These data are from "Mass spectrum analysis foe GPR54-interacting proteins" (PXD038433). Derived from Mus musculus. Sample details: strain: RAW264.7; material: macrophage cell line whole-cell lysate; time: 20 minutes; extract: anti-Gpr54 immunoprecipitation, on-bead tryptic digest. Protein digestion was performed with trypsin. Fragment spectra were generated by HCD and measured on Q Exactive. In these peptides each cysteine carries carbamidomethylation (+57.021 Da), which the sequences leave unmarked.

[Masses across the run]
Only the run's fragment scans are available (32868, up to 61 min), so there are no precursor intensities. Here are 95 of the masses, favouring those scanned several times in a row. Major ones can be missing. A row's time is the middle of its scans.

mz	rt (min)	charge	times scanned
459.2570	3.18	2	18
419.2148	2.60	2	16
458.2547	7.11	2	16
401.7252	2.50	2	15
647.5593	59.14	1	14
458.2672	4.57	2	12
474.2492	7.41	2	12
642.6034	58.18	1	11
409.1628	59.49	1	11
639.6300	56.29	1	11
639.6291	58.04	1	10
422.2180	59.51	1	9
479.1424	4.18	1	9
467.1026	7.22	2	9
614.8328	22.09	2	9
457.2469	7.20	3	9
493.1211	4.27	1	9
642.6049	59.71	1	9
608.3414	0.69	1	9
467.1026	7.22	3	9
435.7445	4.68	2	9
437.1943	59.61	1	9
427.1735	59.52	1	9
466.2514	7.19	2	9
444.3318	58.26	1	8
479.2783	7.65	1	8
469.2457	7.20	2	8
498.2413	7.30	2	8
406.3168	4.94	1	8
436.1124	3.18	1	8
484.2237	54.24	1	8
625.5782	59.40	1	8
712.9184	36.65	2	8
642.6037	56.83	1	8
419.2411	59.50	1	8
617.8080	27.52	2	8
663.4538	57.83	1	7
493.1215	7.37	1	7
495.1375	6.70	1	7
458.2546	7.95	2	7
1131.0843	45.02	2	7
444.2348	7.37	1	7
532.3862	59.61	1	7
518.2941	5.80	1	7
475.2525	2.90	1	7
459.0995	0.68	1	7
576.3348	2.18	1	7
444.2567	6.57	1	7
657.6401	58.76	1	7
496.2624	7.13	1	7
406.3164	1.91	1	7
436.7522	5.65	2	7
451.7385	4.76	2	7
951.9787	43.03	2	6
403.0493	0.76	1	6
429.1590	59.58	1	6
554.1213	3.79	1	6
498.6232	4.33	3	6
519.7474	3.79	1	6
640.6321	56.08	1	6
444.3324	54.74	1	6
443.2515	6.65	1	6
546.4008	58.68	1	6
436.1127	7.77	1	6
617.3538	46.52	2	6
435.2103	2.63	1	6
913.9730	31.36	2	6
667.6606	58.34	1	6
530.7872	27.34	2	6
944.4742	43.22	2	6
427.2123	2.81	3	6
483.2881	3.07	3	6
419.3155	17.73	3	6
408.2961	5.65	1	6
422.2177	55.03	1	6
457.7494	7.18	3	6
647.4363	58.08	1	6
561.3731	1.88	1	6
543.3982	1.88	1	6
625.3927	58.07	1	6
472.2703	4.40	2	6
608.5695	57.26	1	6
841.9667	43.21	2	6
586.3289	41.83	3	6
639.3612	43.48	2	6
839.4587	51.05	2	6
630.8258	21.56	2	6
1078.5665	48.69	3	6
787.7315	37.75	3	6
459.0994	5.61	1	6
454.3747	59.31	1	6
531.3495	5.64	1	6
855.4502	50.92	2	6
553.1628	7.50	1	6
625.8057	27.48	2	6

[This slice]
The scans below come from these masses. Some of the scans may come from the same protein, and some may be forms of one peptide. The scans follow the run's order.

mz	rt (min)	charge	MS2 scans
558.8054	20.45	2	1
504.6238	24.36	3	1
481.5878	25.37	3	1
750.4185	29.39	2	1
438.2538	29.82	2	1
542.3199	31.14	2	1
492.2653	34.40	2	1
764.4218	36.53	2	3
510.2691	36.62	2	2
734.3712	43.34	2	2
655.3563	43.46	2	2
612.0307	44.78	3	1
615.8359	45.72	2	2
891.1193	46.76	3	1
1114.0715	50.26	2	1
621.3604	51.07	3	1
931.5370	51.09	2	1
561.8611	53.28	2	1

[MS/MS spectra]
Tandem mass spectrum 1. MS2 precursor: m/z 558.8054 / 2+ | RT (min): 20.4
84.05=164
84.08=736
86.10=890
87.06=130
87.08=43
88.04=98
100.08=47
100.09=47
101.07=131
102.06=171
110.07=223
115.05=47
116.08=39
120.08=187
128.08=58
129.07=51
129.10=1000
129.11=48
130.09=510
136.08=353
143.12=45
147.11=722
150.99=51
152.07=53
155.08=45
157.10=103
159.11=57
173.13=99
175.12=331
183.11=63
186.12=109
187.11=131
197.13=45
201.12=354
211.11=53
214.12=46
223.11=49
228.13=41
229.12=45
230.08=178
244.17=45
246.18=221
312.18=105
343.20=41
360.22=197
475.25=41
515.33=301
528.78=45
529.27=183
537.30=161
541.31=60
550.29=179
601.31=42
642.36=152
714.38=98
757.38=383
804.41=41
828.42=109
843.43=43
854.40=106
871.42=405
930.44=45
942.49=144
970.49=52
ID: [+43.0058]-LRSEIDNVK
Posterior probability: 85%
Protein: Keratin, type II cytoskeletal 1 (KRT1, P04264, Homo sapiens) (or a close relative), a common contaminant
Assignments: 129.10: a(1); 86.10: Imm-L/I; 84.08: Imm-K-NH3; 147.11: y(1); 130.09: y(1)-NH3; 871.42: b(7); 757.38: b(6); 201.12: internal ID-CO; 246.18: y(2); 360.22: y(3); 529.27: b(4); 550.29: parent-NH3²⁺; 230.08: internal DN; 102.06: Imm-E; 84.05: Imm-E-H2O; 642.36: b(5); 942.49: y(8)-H2O; 87.06: Imm-N; 186.12: internal NV-CO; 854.40: b(7)-NH3; 157.10: b(1); 88.04: Imm-D; 970.49: b(8); 129.11: Imm-R; 214.12: internal NV; 229.12: internal ID; 843.43: a(7); 343.20: y(3)-NH3; 804.41: y(7); 475.25: y(4)

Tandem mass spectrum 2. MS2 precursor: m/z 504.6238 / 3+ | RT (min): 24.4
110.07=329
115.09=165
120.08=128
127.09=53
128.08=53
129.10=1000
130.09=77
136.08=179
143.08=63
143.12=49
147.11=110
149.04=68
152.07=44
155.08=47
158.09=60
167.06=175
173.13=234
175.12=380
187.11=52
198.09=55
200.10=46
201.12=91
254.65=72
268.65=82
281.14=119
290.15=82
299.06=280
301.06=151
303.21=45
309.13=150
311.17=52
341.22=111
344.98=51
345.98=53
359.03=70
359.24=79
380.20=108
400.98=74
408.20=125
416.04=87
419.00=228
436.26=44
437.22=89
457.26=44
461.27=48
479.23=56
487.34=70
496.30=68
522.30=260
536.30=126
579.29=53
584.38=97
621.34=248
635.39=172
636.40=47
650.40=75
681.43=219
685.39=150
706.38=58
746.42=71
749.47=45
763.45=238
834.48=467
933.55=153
ID: [+43.0058]-VKGGGHVAQIYAIR
Posterior probability: 90%
Protein: Small ribosomal subunit protein uS9 (Rps16, P14131)
Assignments: 834.48: y(7); 175.12: y(1); 110.07: Imm-H; 522.30: y(4); 621.34: y(12)²⁺; 763.45: y(6); 136.08: Imm-Y; 635.39: y(5); 115.09: a(1); 933.55: y(8); 685.39: y(13)²⁺; 309.13: internal GGGH; 290.15: b(6)²⁺; 359.24: y(3); 746.42: y(6)-NH3; 143.08: b(1); 158.09: y(1)-NH3; 127.09: b(2)-H2O²⁺; 311.17: b(3)-NH3; 461.27: internal IYAI; 457.26: y(13)³⁺

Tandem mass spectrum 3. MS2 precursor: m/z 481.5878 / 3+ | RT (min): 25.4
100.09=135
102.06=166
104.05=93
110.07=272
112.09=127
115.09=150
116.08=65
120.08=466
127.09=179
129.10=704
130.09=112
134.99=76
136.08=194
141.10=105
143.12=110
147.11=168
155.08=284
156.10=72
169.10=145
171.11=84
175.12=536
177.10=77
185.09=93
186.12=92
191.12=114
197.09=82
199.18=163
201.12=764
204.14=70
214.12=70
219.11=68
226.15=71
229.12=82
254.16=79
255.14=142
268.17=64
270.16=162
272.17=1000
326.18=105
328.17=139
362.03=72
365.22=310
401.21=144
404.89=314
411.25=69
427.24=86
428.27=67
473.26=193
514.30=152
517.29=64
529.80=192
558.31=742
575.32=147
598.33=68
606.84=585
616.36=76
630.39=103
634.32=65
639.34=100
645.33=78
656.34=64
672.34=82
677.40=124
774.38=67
ID: VNGRP[+15.9949]LEM[+15.9949]IEPR
Posterior probability: 70%
Protein: Small ribosomal subunit protein uS9 (Rps16, P14131), if the peptide is right
Assignments: 272.17: y(2); 175.12: y(1); 102.06: Imm-E; 514.30: y(4); 401.21: y(3); 255.14: y(2)-NH3; 328.17: internal NGR; 112.09: Imm-R-NH3; 104.05: Imm-M; 186.12: a(2); 427.24: b(4); 672.34: y(11)²⁺; 197.09: b(2)-NH3; 254.16: y(2)-H2O; 214.12: b(2)

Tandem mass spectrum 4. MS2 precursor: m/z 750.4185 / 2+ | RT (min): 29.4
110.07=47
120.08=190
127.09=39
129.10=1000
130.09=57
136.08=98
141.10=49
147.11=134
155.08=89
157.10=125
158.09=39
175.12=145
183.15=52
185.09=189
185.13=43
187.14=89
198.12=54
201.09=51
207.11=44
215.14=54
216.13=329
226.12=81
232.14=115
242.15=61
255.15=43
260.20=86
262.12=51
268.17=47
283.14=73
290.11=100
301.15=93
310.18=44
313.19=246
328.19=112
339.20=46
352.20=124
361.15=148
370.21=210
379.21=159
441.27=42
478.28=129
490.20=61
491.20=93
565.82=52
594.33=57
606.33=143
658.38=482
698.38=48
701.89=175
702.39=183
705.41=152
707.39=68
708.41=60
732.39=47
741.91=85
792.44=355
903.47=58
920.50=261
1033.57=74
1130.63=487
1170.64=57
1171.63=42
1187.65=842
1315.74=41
ID: PSKGPLQSVQVFGR
Posterior probability: 99%
Protein: Small ribosomal subunit protein uS9 (Rps16, P14131)
Assignments: 1187.65: y(11); 1130.63: y(10); 658.38: y(12)²⁺; 792.44: y(7); 216.13: internal SK; 920.50: y(8); 313.19: b(3); 370.21: b(4); 120.08: Imm-F; 185.09: b(2); 702.39: y(13)²⁺+i; 701.89: y(13)²⁺; 379.21: y(3); 705.41: y(6); 175.12: y(1); 606.33: y(5); 478.28: y(4); 157.10: a(2); 352.20: b(4)-H2O; 232.14: y(2); 155.08: internal GP; 741.91: parent-NH3²⁺; 242.15: internal LQ; 708.41: b(7); 903.47: y(8)-NH3; 594.33: y(11)²⁺; 198.12: internal SK-H2O; 565.82: y(10)²⁺; 268.17: internal GPL; 339.20: internal PLQ; 127.09: internal GP-CO; 158.09: y(1)-NH3

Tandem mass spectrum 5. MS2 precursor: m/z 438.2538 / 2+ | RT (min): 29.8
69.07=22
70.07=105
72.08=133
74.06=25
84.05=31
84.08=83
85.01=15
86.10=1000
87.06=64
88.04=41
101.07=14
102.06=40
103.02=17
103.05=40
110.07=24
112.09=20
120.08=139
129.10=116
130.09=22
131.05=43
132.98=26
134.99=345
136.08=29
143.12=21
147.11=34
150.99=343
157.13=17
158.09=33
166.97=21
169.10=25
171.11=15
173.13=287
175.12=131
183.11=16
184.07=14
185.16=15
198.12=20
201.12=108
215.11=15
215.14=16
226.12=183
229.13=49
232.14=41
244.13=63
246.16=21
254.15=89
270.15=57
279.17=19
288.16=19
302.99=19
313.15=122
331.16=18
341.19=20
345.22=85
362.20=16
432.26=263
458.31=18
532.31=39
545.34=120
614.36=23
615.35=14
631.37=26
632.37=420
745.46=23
ID: [+43.0058]-SISISVAR
Posterior probability: 85%
Protein: Keratin, type II cytoskeletal 1 (KRT1, P04264, Homo sapiens) (or a close relative), a common contaminant
Assignments: 86.10: Imm-L/I; 632.37: y(6); 173.13: internal IS-CO; 432.26: y(4); 226.12: b(2)-H2O; 72.08: Imm-V; 175.12: y(1); 313.15: b(3)-H2O; 545.34: y(5); 201.12: internal IS; 345.22: y(3); 244.13: b(2); 270.15: internal SIS-H2O; 229.13: y(2)-NH3; 131.05: b(1); 103.05: a(1); 158.09: y(1)-NH3; 614.36: y(6)-H2O; 745.46: y(7); 246.16: y(2); 143.12: internal VA-CO; 112.09: Imm-R-NH3; 288.16: internal SIS; 331.16: b(3); 183.11: internal IS-H2O; 171.11: internal VA; 615.35: y(6)-NH3

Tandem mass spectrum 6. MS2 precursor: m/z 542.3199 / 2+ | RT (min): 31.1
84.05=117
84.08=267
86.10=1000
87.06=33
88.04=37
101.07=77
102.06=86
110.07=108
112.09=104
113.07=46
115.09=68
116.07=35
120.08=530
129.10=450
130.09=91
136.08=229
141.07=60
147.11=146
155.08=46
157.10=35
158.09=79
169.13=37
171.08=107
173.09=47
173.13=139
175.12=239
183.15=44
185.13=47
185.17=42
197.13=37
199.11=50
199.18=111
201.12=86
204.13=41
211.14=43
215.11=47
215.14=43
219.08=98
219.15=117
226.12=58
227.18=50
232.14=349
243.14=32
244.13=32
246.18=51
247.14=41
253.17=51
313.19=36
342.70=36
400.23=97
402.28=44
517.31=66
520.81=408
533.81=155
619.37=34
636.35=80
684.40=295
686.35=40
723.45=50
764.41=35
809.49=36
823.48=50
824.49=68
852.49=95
ID: [+43.0058]-SIRPLLEGR
Posterior probability: 70%
Protein: ATP-dependent RNA helicase DDX18 (Ddx18, Q8K363), if the peptide is right
Assignments: 86.10: Imm-L/I; 232.14: y(2); 684.40: y(6); 175.12: y(1); 533.81: parent-NH3²⁺; 84.05: Imm-E-H2O; 112.09: Imm-R-NH3; 400.23: b(3); 852.49: b(7); 102.06: Imm-E; 158.09: y(1)-NH3; 824.49: a(7); 226.12: b(2)-H2O; 823.48: y(7)-NH3; 723.45: b(6); 215.11: y(2)-NH3; 342.70: y(6)²⁺; 244.13: b(2)

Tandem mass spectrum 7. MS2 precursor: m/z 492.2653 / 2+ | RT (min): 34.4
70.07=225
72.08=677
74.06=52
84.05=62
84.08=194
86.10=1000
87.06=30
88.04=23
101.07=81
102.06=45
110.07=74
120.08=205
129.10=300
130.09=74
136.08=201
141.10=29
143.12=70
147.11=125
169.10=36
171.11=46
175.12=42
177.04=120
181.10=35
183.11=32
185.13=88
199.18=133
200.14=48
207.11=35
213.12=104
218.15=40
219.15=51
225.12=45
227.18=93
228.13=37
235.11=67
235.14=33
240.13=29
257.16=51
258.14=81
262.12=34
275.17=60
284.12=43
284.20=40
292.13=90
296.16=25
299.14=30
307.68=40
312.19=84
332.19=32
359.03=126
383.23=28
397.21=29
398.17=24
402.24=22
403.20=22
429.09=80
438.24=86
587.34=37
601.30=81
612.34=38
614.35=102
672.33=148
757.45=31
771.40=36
ID: [+27.9949]-ALVAYYQK
Posterior probability: 90%
Protein: Small ribosomal subunit protein uS9 (Rps16, P14131)
Assignments: 86.10: Imm-L/I; 72.08: Imm-V; 129.10: y(1)-H2O; 136.08: Imm-Y; 84.08: Imm-K-NH3; 672.33: y(5); 147.11: y(1); 213.12: b(2); 292.13: internal YQ; 185.13: a(2); 438.24: y(3); 312.19: b(3); 101.07: Imm-Q; 258.14: y(2)-NH3; 601.30: y(4); 130.09: y(1)-NH3; 143.12: internal VA-CO; 235.11: internal AY; 84.05: Imm-Q-NH3; 275.17: y(2); 257.16: y(2)-H2O; 171.11: internal VA; 284.20: a(3); 771.40: y(6); 207.11: internal AY-CO; 383.23: b(4); 398.17: internal AYY

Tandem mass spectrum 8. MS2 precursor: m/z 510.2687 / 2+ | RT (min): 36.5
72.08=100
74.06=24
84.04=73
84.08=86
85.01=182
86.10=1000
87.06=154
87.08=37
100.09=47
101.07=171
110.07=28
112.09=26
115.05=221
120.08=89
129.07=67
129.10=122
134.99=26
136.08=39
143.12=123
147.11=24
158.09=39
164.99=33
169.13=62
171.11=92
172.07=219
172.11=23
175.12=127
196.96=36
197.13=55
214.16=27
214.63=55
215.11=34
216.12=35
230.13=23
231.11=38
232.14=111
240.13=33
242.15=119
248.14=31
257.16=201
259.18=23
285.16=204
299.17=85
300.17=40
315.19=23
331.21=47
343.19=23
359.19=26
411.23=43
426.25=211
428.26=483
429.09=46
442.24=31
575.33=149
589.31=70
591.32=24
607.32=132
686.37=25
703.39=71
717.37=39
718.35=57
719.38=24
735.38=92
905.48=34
ID: none found

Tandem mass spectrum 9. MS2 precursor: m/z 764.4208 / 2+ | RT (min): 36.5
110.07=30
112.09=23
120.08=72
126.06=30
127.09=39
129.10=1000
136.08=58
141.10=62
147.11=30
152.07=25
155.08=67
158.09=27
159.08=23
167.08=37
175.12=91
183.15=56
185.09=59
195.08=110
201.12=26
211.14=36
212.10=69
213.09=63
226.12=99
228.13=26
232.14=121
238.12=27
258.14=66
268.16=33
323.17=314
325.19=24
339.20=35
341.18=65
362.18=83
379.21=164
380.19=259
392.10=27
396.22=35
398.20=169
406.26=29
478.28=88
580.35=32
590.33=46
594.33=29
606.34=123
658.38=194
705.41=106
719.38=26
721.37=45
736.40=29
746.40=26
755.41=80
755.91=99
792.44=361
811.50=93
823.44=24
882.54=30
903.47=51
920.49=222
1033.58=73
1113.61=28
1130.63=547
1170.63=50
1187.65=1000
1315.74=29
Compared with scan 4, the neutral mass is about 28.00 Da heavier. Shared peaks include that scan's y(5), y(6), y(7), y(8), y(10), y(11), y(11)²⁺ and y(12)²⁺. Shifted by that mass: that scan's b(3) to 341.18, b(4) to 398.20, b(7) to 736.40.
ID: [+27.9949]-PSKGPLQSVQVFGR
Posterior probability: 90%
Protein: Small ribosomal subunit protein uS9 (Rps16, P14131)
Assignments: 1187.65: y(11); 1130.63: y(10); 792.44: y(7); 323.17: b(3)-H2O; 380.19: b(4)-H2O; 920.49: y(8); 658.38: y(12)²⁺; 398.20: b(4); 379.21: y(3); 606.34: y(5); 232.14: y(2); 195.08: b(2)-H2O; 705.41: y(6); 755.91: parent-NH3²⁺; 175.12: y(1); 478.28: y(4); 362.18: y(3)-NH3; 755.41: parent-H2O²⁺; 1033.58: y(9); 120.08: Imm-F; 155.08: internal GP; 341.18: b(3); 213.09: b(2); 185.09: a(2); 183.15: internal PL-CO; 903.47: y(8)-NH3; 1170.63: y(11)-NH3; 590.33: b(6)-H2O; 127.09: internal GP-CO; 211.14: internal PL; 396.22: internal GPLQ; 339.20: internal PLQ; 268.16: internal GPL; 126.06: b(1); 1315.74: y(12); 594.33: y(11)²⁺; 736.40: b(7); 1113.61: y(10)-NH3; 158.09: y(1)-NH3; 228.13: internal VQ; 719.38: b(7)-NH3; 823.44: b(8); 112.09: Imm-R-NH3

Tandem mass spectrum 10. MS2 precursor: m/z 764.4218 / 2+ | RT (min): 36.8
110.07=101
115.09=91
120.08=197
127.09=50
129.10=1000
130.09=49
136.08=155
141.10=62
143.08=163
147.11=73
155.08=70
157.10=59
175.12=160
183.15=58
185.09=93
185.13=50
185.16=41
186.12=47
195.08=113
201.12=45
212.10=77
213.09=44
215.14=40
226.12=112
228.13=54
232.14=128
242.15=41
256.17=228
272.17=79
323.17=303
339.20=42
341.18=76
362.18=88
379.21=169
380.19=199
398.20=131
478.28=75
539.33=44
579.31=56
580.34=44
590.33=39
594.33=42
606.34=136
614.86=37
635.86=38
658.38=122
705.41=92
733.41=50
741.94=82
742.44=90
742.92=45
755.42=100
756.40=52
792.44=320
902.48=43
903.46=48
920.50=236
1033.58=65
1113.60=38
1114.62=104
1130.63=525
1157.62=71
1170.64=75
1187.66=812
ID: unidentified

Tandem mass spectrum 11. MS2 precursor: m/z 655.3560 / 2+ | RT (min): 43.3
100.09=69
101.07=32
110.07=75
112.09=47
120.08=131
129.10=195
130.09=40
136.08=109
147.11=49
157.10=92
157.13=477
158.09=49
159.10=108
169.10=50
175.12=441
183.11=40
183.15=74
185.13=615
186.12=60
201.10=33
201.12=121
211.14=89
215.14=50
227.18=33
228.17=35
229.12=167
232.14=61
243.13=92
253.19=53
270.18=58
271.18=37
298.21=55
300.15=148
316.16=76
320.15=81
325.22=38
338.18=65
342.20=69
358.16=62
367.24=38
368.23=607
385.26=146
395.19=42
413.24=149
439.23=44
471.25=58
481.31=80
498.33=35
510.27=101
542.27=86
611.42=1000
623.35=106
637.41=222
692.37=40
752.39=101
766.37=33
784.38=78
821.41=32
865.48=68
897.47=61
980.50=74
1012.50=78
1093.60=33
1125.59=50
ID: LAIS[+27.9949]LFLTM[+15.9949]EK
Posterior probability: 90%
Protein: 3'-5' exoribonuclease HELZ2 (Helz2, E9QAM5)
Assignments: 185.13: b(2); 157.13: a(2); 129.10: y(1)-H2O; 413.24: b(4); 300.15: internal AIS[+27.9949]; 120.08: Imm-F; 1012.50: y(8); 784.38: y(6); 342.20: internal IS[+27.9949]L; 897.47: y(7); 298.21: b(3); 1125.59: y(9); 147.11: y(1); 130.09: y(1)-NH3; 766.37: y(6)-H2O

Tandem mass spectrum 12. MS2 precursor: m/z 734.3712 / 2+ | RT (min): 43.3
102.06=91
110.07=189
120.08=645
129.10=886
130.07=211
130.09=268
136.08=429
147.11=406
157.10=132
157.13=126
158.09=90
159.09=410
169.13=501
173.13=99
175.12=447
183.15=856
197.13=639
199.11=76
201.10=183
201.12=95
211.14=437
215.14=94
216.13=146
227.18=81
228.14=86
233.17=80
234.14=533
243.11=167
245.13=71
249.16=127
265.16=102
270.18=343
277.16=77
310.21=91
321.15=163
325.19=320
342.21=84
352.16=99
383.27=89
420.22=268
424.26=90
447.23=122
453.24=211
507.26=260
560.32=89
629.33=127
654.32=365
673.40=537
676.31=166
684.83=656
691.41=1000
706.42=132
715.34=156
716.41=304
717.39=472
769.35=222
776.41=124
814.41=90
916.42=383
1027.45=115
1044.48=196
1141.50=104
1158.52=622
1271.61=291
ID: VPLNQFDFSWSK
Posterior probability: 99%
Protein: ATP-dependent RNA helicase DDX18 (Ddx18, Q8K363)
Assignments: 129.10: y(1)-H2O; 183.15: internal PL-CO; 684.83: y(11)²⁺; 120.08: Imm-F; 197.13: b(2); 1158.52: y(9); 234.14: y(2); 169.13: a(2); 211.14: internal PL; 159.09: Imm-W; 147.11: y(1); 916.42: y(7); 654.32: y(5); 325.19: internal PLN; 1271.61: y(10); 420.22: y(3); 130.09: y(1)-NH3; 507.26: y(4); 769.35: y(6); 453.24: internal PLNQ; 1044.48: y(8); 243.11: internal NQ; 715.34: internal PLNQFD; 216.13: y(2)-H2O; 1027.45: y(8)-NH3; 1141.50: y(9)-NH3; 310.21: b(3); 424.26: b(4); 814.41: b(7); 228.14: internal LN

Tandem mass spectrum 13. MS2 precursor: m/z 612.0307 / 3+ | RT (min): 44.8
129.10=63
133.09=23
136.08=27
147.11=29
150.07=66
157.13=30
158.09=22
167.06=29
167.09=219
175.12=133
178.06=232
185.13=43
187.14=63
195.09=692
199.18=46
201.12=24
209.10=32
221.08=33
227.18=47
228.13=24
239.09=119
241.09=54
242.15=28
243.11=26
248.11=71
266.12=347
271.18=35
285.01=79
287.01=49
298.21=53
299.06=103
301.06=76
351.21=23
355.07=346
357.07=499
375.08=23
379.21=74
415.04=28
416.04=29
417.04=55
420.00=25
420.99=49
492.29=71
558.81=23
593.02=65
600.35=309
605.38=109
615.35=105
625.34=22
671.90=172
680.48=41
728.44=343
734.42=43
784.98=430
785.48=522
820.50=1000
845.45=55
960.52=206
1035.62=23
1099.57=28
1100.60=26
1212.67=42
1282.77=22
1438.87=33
ID: GHALLILRPEELGFLR
Posterior probability: 99%
Protein: ATP-dependent RNA helicase DDX18 (Ddx18, Q8K363)
Assignments: 820.50: y(14)²⁺; 195.09: b(2); 785.48: y(13)²⁺+i; 784.98: y(13)²⁺; 266.12: b(3); 728.44: y(12)²⁺; 167.09: a(2); 960.52: y(8); 671.90: b(12)²⁺; 175.12: y(1); 605.38: b(6); 615.35: b(11)²⁺; 379.21: b(4); 492.29: b(5); 248.11: b(3)-H2O; 593.02: y(15)³⁺; 845.45: y(7)-H2O; 298.21: internal ALL; 227.18: internal LL; 199.18: internal LL-CO; 734.42: y(6); 185.13: internal AL; 1212.67: b(11)-NH3; 271.18: y(2)-NH3; 209.10: internal HA; 157.13: internal AL-CO; 351.21: a(4); 558.81: y(9)²⁺; 158.09: y(1)-NH3

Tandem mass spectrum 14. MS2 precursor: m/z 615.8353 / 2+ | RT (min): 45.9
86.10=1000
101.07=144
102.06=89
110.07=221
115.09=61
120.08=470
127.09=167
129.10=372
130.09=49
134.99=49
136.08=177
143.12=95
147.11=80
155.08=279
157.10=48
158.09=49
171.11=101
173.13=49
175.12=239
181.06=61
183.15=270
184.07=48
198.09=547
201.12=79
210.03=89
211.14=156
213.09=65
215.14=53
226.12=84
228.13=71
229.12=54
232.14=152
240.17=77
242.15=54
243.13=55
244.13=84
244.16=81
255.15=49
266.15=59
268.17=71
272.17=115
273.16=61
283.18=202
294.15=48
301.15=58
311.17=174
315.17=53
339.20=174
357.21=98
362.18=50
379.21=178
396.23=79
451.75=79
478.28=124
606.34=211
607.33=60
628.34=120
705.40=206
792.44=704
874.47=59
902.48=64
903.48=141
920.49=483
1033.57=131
Compared with scan 4, this peptide measures about 269.17 Da lighter. Recurring here: that scan's y(1), y(2), y(3), y(4), y(5), y(6), y(7) and y(8).
ID: [+43.0058]-GPLQSVQVFGR
Posterior probability: 75%
Protein: Small ribosomal subunit protein uS9 (Rps16, P14131), if the peptide is right
Assignments: 86.10: Imm-L/I; 792.44: y(7); 198.09: b(2); 920.49: y(8); 120.08: Imm-F; 183.15: internal PL-CO; 175.12: y(1); 606.34: y(5); 705.40: y(6); 283.18: a(3); 379.21: y(3); 339.20: internal PLQ; 311.17: b(3); 211.14: internal PL; 232.14: y(2); 101.07: Imm-Q; 903.48: y(8)-NH3; 1033.57: y(9); 478.28: y(4); 451.75: y(8)-H2O²⁺; 228.13: internal VQ; 902.48: y(8)-H2O; 242.15: internal LQ; 315.17: internal QSV; 362.18: y(3)-NH3; 158.09: y(1)-NH3

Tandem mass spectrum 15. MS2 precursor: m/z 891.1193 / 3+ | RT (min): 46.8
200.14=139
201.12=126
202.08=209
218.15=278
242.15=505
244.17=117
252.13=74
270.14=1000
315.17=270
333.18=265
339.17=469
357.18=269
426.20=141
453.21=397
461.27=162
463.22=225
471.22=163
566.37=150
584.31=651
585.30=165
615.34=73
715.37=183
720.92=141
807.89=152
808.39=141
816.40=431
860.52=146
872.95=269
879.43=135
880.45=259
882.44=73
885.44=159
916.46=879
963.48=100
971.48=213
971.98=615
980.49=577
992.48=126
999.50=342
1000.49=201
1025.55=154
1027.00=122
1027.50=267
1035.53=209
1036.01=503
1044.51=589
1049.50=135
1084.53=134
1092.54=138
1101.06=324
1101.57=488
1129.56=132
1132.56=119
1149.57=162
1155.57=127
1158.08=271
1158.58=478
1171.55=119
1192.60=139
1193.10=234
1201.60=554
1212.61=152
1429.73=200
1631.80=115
ID: [+27.9949]-QISNLQQSISDAEQRGENALKDAK
Posterior probability: 90%
Protein: Keratin, type II cytoskeletal 1 (KRT1, P04264, Homo sapiens) (or a close relative), a common contaminant
Assignments: 270.14: b(2); 916.46: y(17)²⁺; 584.31: b(5); 971.98: y(18)-NH3²⁺; 1044.51: y(19)²⁺; 980.49: y(18)²⁺; 1201.60: y(22)²⁺; 242.15: a(2); 1036.01: y(19)-NH3²⁺; 1101.57: y(20)²⁺+i; 1158.58: y(21)²⁺+i; 339.17: b(3)-H2O; 816.40: y(15)²⁺; 453.21: b(4)-H2O; 1101.06: y(20)²⁺; 218.15: y(2); 1158.08: y(21)²⁺; 315.17: y(3)-H2O; 357.18: b(3); 872.95: y(16)²⁺; 333.18: y(3); 1193.10: y(22)-NH3²⁺; 971.48: y(18)-H2O²⁺; 1035.53: y(19)-H2O²⁺; 202.08: internal SN; 1429.73: y(13); 715.37: y(13)²⁺; 471.22: b(4); 461.27: y(4); 1149.57: y(21)-NH3²⁺; 885.44: parent-NH3³⁺; 807.89: y(15)-NH3²⁺; 1192.60: y(22)-H2O²⁺; 200.14: y(2)-H2O; 1092.54: y(20)-NH3²⁺; 1049.50: b(19)²⁺; 201.12: y(2)-NH3; 1631.80: y(15); 252.13: b(2)-H2O; 615.34: y(11)²⁺

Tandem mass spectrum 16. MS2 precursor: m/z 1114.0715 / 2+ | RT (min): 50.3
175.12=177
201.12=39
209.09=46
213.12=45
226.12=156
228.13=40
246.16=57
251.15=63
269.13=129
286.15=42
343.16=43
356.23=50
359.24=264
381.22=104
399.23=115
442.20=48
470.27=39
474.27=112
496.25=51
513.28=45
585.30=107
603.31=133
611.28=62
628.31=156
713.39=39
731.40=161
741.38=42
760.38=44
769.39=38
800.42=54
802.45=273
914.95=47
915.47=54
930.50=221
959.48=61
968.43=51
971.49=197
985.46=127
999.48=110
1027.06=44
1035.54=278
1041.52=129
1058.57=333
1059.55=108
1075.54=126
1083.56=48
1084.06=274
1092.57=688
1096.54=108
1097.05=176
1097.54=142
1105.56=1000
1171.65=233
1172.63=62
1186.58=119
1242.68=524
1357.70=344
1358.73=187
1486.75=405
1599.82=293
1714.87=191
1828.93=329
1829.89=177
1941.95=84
ID: [+43.0058]-NKLNDLEDALQQAKEDLAR
Posterior probability: 60%
Close rivals: NK[+43.0058]LNDLEDALQQAKEDLAR (prob. 30%)
The fragments leave the site open.
Protein: Keratin, type II cytoskeletal 1 (KRT1, P04264, Homo sapiens) (or a close relative), a common contaminant
Assignments, taking the likeliest candidate: 1105.56: parent-NH3²⁺; 1242.68: y(11); 1486.75: y(13); 1357.70: y(12); 1058.57: y(9); 1828.93: y(16); 1599.82: y(14); 1035.54: y(18)²⁺; 802.45: y(7); 359.24: y(3); 1171.65: y(10); 930.50: y(8); 971.49: y(17)²⁺; 1714.87: y(15); 175.12: y(1); 731.40: y(6); 628.31: b(5); 603.31: y(5); 269.13: b(2)-NH3; 1041.52: y(9)-NH3; 985.46: b(8); 399.23: b(3); 474.27: y(4); 585.30: b(10)²⁺; 381.22: b(3)-H2O; 611.28: b(5)-NH3; 246.16: y(2); 800.42: y(14)²⁺; 496.25: b(4)-NH3; 968.43: b(8)-NH3; 356.23: internal KLN; 914.95: y(16)²⁺; 513.28: b(4); 343.16: internal LND; 286.15: b(2); 741.38: b(6); 228.13: internal LN; 713.39: y(6)-H2O

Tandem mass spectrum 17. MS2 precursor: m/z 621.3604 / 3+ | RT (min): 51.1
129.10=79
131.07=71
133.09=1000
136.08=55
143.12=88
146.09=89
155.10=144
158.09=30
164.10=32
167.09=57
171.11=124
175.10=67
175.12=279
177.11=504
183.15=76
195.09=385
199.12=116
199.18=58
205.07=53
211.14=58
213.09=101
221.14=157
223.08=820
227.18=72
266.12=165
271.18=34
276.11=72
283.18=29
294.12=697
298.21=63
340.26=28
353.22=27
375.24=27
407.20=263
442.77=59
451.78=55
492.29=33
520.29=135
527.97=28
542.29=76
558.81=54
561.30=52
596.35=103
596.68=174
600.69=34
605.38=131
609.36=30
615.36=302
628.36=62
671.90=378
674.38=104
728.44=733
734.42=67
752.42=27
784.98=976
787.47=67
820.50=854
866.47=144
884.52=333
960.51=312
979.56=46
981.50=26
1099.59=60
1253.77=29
ID: [+27.9949]-GHALLILRPEELGFLR
Posterior probability: 45%
Protein: ATP-dependent RNA helicase DDX18 (Ddx18, Q8K363), if the peptide is right
Assignments: 784.98: y(13)²⁺; 820.50: y(14)²⁺; 223.08: b(2); 728.44: y(12)²⁺; 294.12: b(3); 195.09: a(2); 671.90: y(11)²⁺; 960.51: y(8); 615.36: y(10)²⁺; 175.12: y(1); 407.20: b(4); 266.12: a(3); 520.29: b(5); 605.38: y(5); 171.11: internal LG; 143.12: internal LG-CO; 276.11: b(3)-H2O; 227.18: internal LL; 734.42: y(6); 298.21: internal ALL; 1099.59: y(9)-NH3; 199.18: internal LL-CO; 451.78: b(8)²⁺; 558.81: y(9)²⁺; 205.07: b(2)-H2O; 271.18: y(2)-NH3; 492.29: y(4); 158.09: y(1)-NH3; 340.26: internal LLI

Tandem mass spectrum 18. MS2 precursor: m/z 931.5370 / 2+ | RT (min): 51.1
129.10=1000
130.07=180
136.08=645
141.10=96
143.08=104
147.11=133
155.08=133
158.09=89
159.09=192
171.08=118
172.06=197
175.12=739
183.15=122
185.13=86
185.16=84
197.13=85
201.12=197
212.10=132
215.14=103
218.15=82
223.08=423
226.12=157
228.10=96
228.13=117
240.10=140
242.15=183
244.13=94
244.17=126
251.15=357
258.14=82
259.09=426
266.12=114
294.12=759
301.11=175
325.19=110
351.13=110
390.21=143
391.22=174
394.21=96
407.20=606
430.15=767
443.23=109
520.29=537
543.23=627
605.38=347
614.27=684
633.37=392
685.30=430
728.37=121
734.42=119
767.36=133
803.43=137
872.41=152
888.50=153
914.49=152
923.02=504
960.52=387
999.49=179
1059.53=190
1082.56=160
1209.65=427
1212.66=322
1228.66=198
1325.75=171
Compared with scan 13, this peptide measures about 27.99 Da heavier. Recurring here: that scan's y(1), y(6) and y(8). Shifted by that mass: that scan's b(2) to 223.08, b(3) to 294.12, b(4) to 407.20, b(5) to 520.29, b(6) to 633.37.
ID: [+27.9949]-GHALLILRPEELGFLR
Posterior probability: 90%
Protein: ATP-dependent RNA helicase DDX18 (Ddx18, Q8K363)
Assignments: 294.12: b(3); 175.12: y(1); 407.20: b(4); 520.29: b(5); 923.02: parent-NH3²⁺; 223.08: b(2); 633.37: b(6); 960.52: y(8); 605.38: y(5); 1325.75: y(11)-NH3; 734.42: y(6); 266.12: a(3); 158.09: y(1)-NH3

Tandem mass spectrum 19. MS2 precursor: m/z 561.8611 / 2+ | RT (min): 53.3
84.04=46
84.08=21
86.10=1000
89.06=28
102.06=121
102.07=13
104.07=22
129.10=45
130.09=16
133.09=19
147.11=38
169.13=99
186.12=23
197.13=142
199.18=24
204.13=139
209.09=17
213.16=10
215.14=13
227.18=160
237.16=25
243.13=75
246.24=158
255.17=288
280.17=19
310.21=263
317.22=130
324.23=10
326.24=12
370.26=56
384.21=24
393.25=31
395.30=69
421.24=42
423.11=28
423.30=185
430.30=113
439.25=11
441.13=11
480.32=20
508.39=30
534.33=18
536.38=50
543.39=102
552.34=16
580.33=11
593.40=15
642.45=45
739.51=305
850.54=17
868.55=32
ID: [+27.9949]-LLEPVLLLGK
Posterior probability: 80%
Protein: Small ribosomal subunit protein uS9 (Rps16, P14131), if the peptide is right
Assignments: 86.10: Imm-L/I; 739.51: y(7); 255.17: b(2); 310.21: internal PVL; 423.30: internal PVLL; 227.18: a(2); 197.13: internal PV; 204.13: y(2); 317.22: y(3); 102.06: Imm-E; 430.30: y(4); 543.39: y(5); 169.13: internal PV-CO; 243.13: internal LE; 370.26: y(7)²⁺; 536.38: internal PVLLL; 84.04: Imm-E-H2O; 129.10: y(1)-H2O; 642.45: y(6); 147.11: y(1); 868.55: y(8); 237.16: b(2)-H2O; 384.21: b(3); 186.12: y(2)-H2O; 84.08: Imm-K-NH3; 850.54: y(8)-H2O; 552.34: a(5); 130.09: y(1)-NH3; 593.40: internal PVLLLG; 215.14: internal LE-CO; 326.24: internal VLL; 439.25: internal LEPV; 580.33: b(5); 213.16: internal VL

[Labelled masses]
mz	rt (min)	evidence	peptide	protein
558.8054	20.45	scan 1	[+43.0058]-LRSEIDNVK	KRT1 of Homo sapiens (or a close relative), a contaminant
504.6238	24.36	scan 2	[+43.0058]-VKGGGHVAQIYAIR	Rps16
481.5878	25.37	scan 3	VNGRP[+15.9949]LEM[+15.9949]IEPR (uncertain)	Rps16, if the peptide is right
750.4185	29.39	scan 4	PSKGPLQSVQVFGR	Rps16
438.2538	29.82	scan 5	[+43.0058]-SISISVAR	KRT1 of Homo sapiens (or a close relative), a contaminant
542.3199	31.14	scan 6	[+43.0058]-SIRPLLEGR (uncertain)	Ddx18, if the peptide is right
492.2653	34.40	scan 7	[+27.9949]-ALVAYYQK	Rps16
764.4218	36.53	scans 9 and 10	[+27.9949]-PSKGPLQSVQVFGR	Rps16
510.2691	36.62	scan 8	unknown	-
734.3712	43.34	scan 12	VPLNQFDFSWSK	Ddx18
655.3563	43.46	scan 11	LAIS[+27.9949]LFLTM[+15.9949]EK	Helz2
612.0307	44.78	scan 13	GHALLILRPEELGFLR	Ddx18
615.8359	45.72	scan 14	[+43.0058]-GPLQSVQVFGR (uncertain)	Rps16, if the peptide is right
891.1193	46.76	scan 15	[+27.9949]-QISNLQQSISDAEQRGENALKDAK	KRT1 of Homo sapiens (or a close relative), a contaminant
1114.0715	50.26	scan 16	[+43.0058]-NKLNDLEDALQQAKEDLAR (site uncertain)	KRT1 of Homo sapiens (or a close relative), a contaminant
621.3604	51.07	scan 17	[+27.9949]-GHALLILRPEELGFLR (only a guess)	Ddx18, if the peptide is right
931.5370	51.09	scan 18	[+27.9949]-GHALLILRPEELGFLR	Ddx18
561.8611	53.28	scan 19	[+27.9949]-LLEPVLLLGK (uncertain)	Rps16, if the peptide is right

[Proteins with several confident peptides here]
- Scans 1, 5, 15 and 16: 4 peptides of Keratin, type II cytoskeletal 1 (KRT1, P04264, Homo sapiens), a common contaminant. These scans cover residues 75-82, 408-416 and 418-460 of its 644 residues.
- Scans 2, 4, 7 and 9: 3 peptides of Small ribosomal subunit protein uS9 (Rps16, P14131). These scans cover residues 2-15, 72-85 and 91-98 of its 146 residues. Scans 3, 14 and 19 may belong here too.
- Scans 12, 13 and 18: 2 peptides of ATP-dependent RNA helicase DDX18 (Ddx18, Q8K363). These scans cover residues 514-529 and 536-547 of its 660 residues. Scans 6 and 17 may belong here too.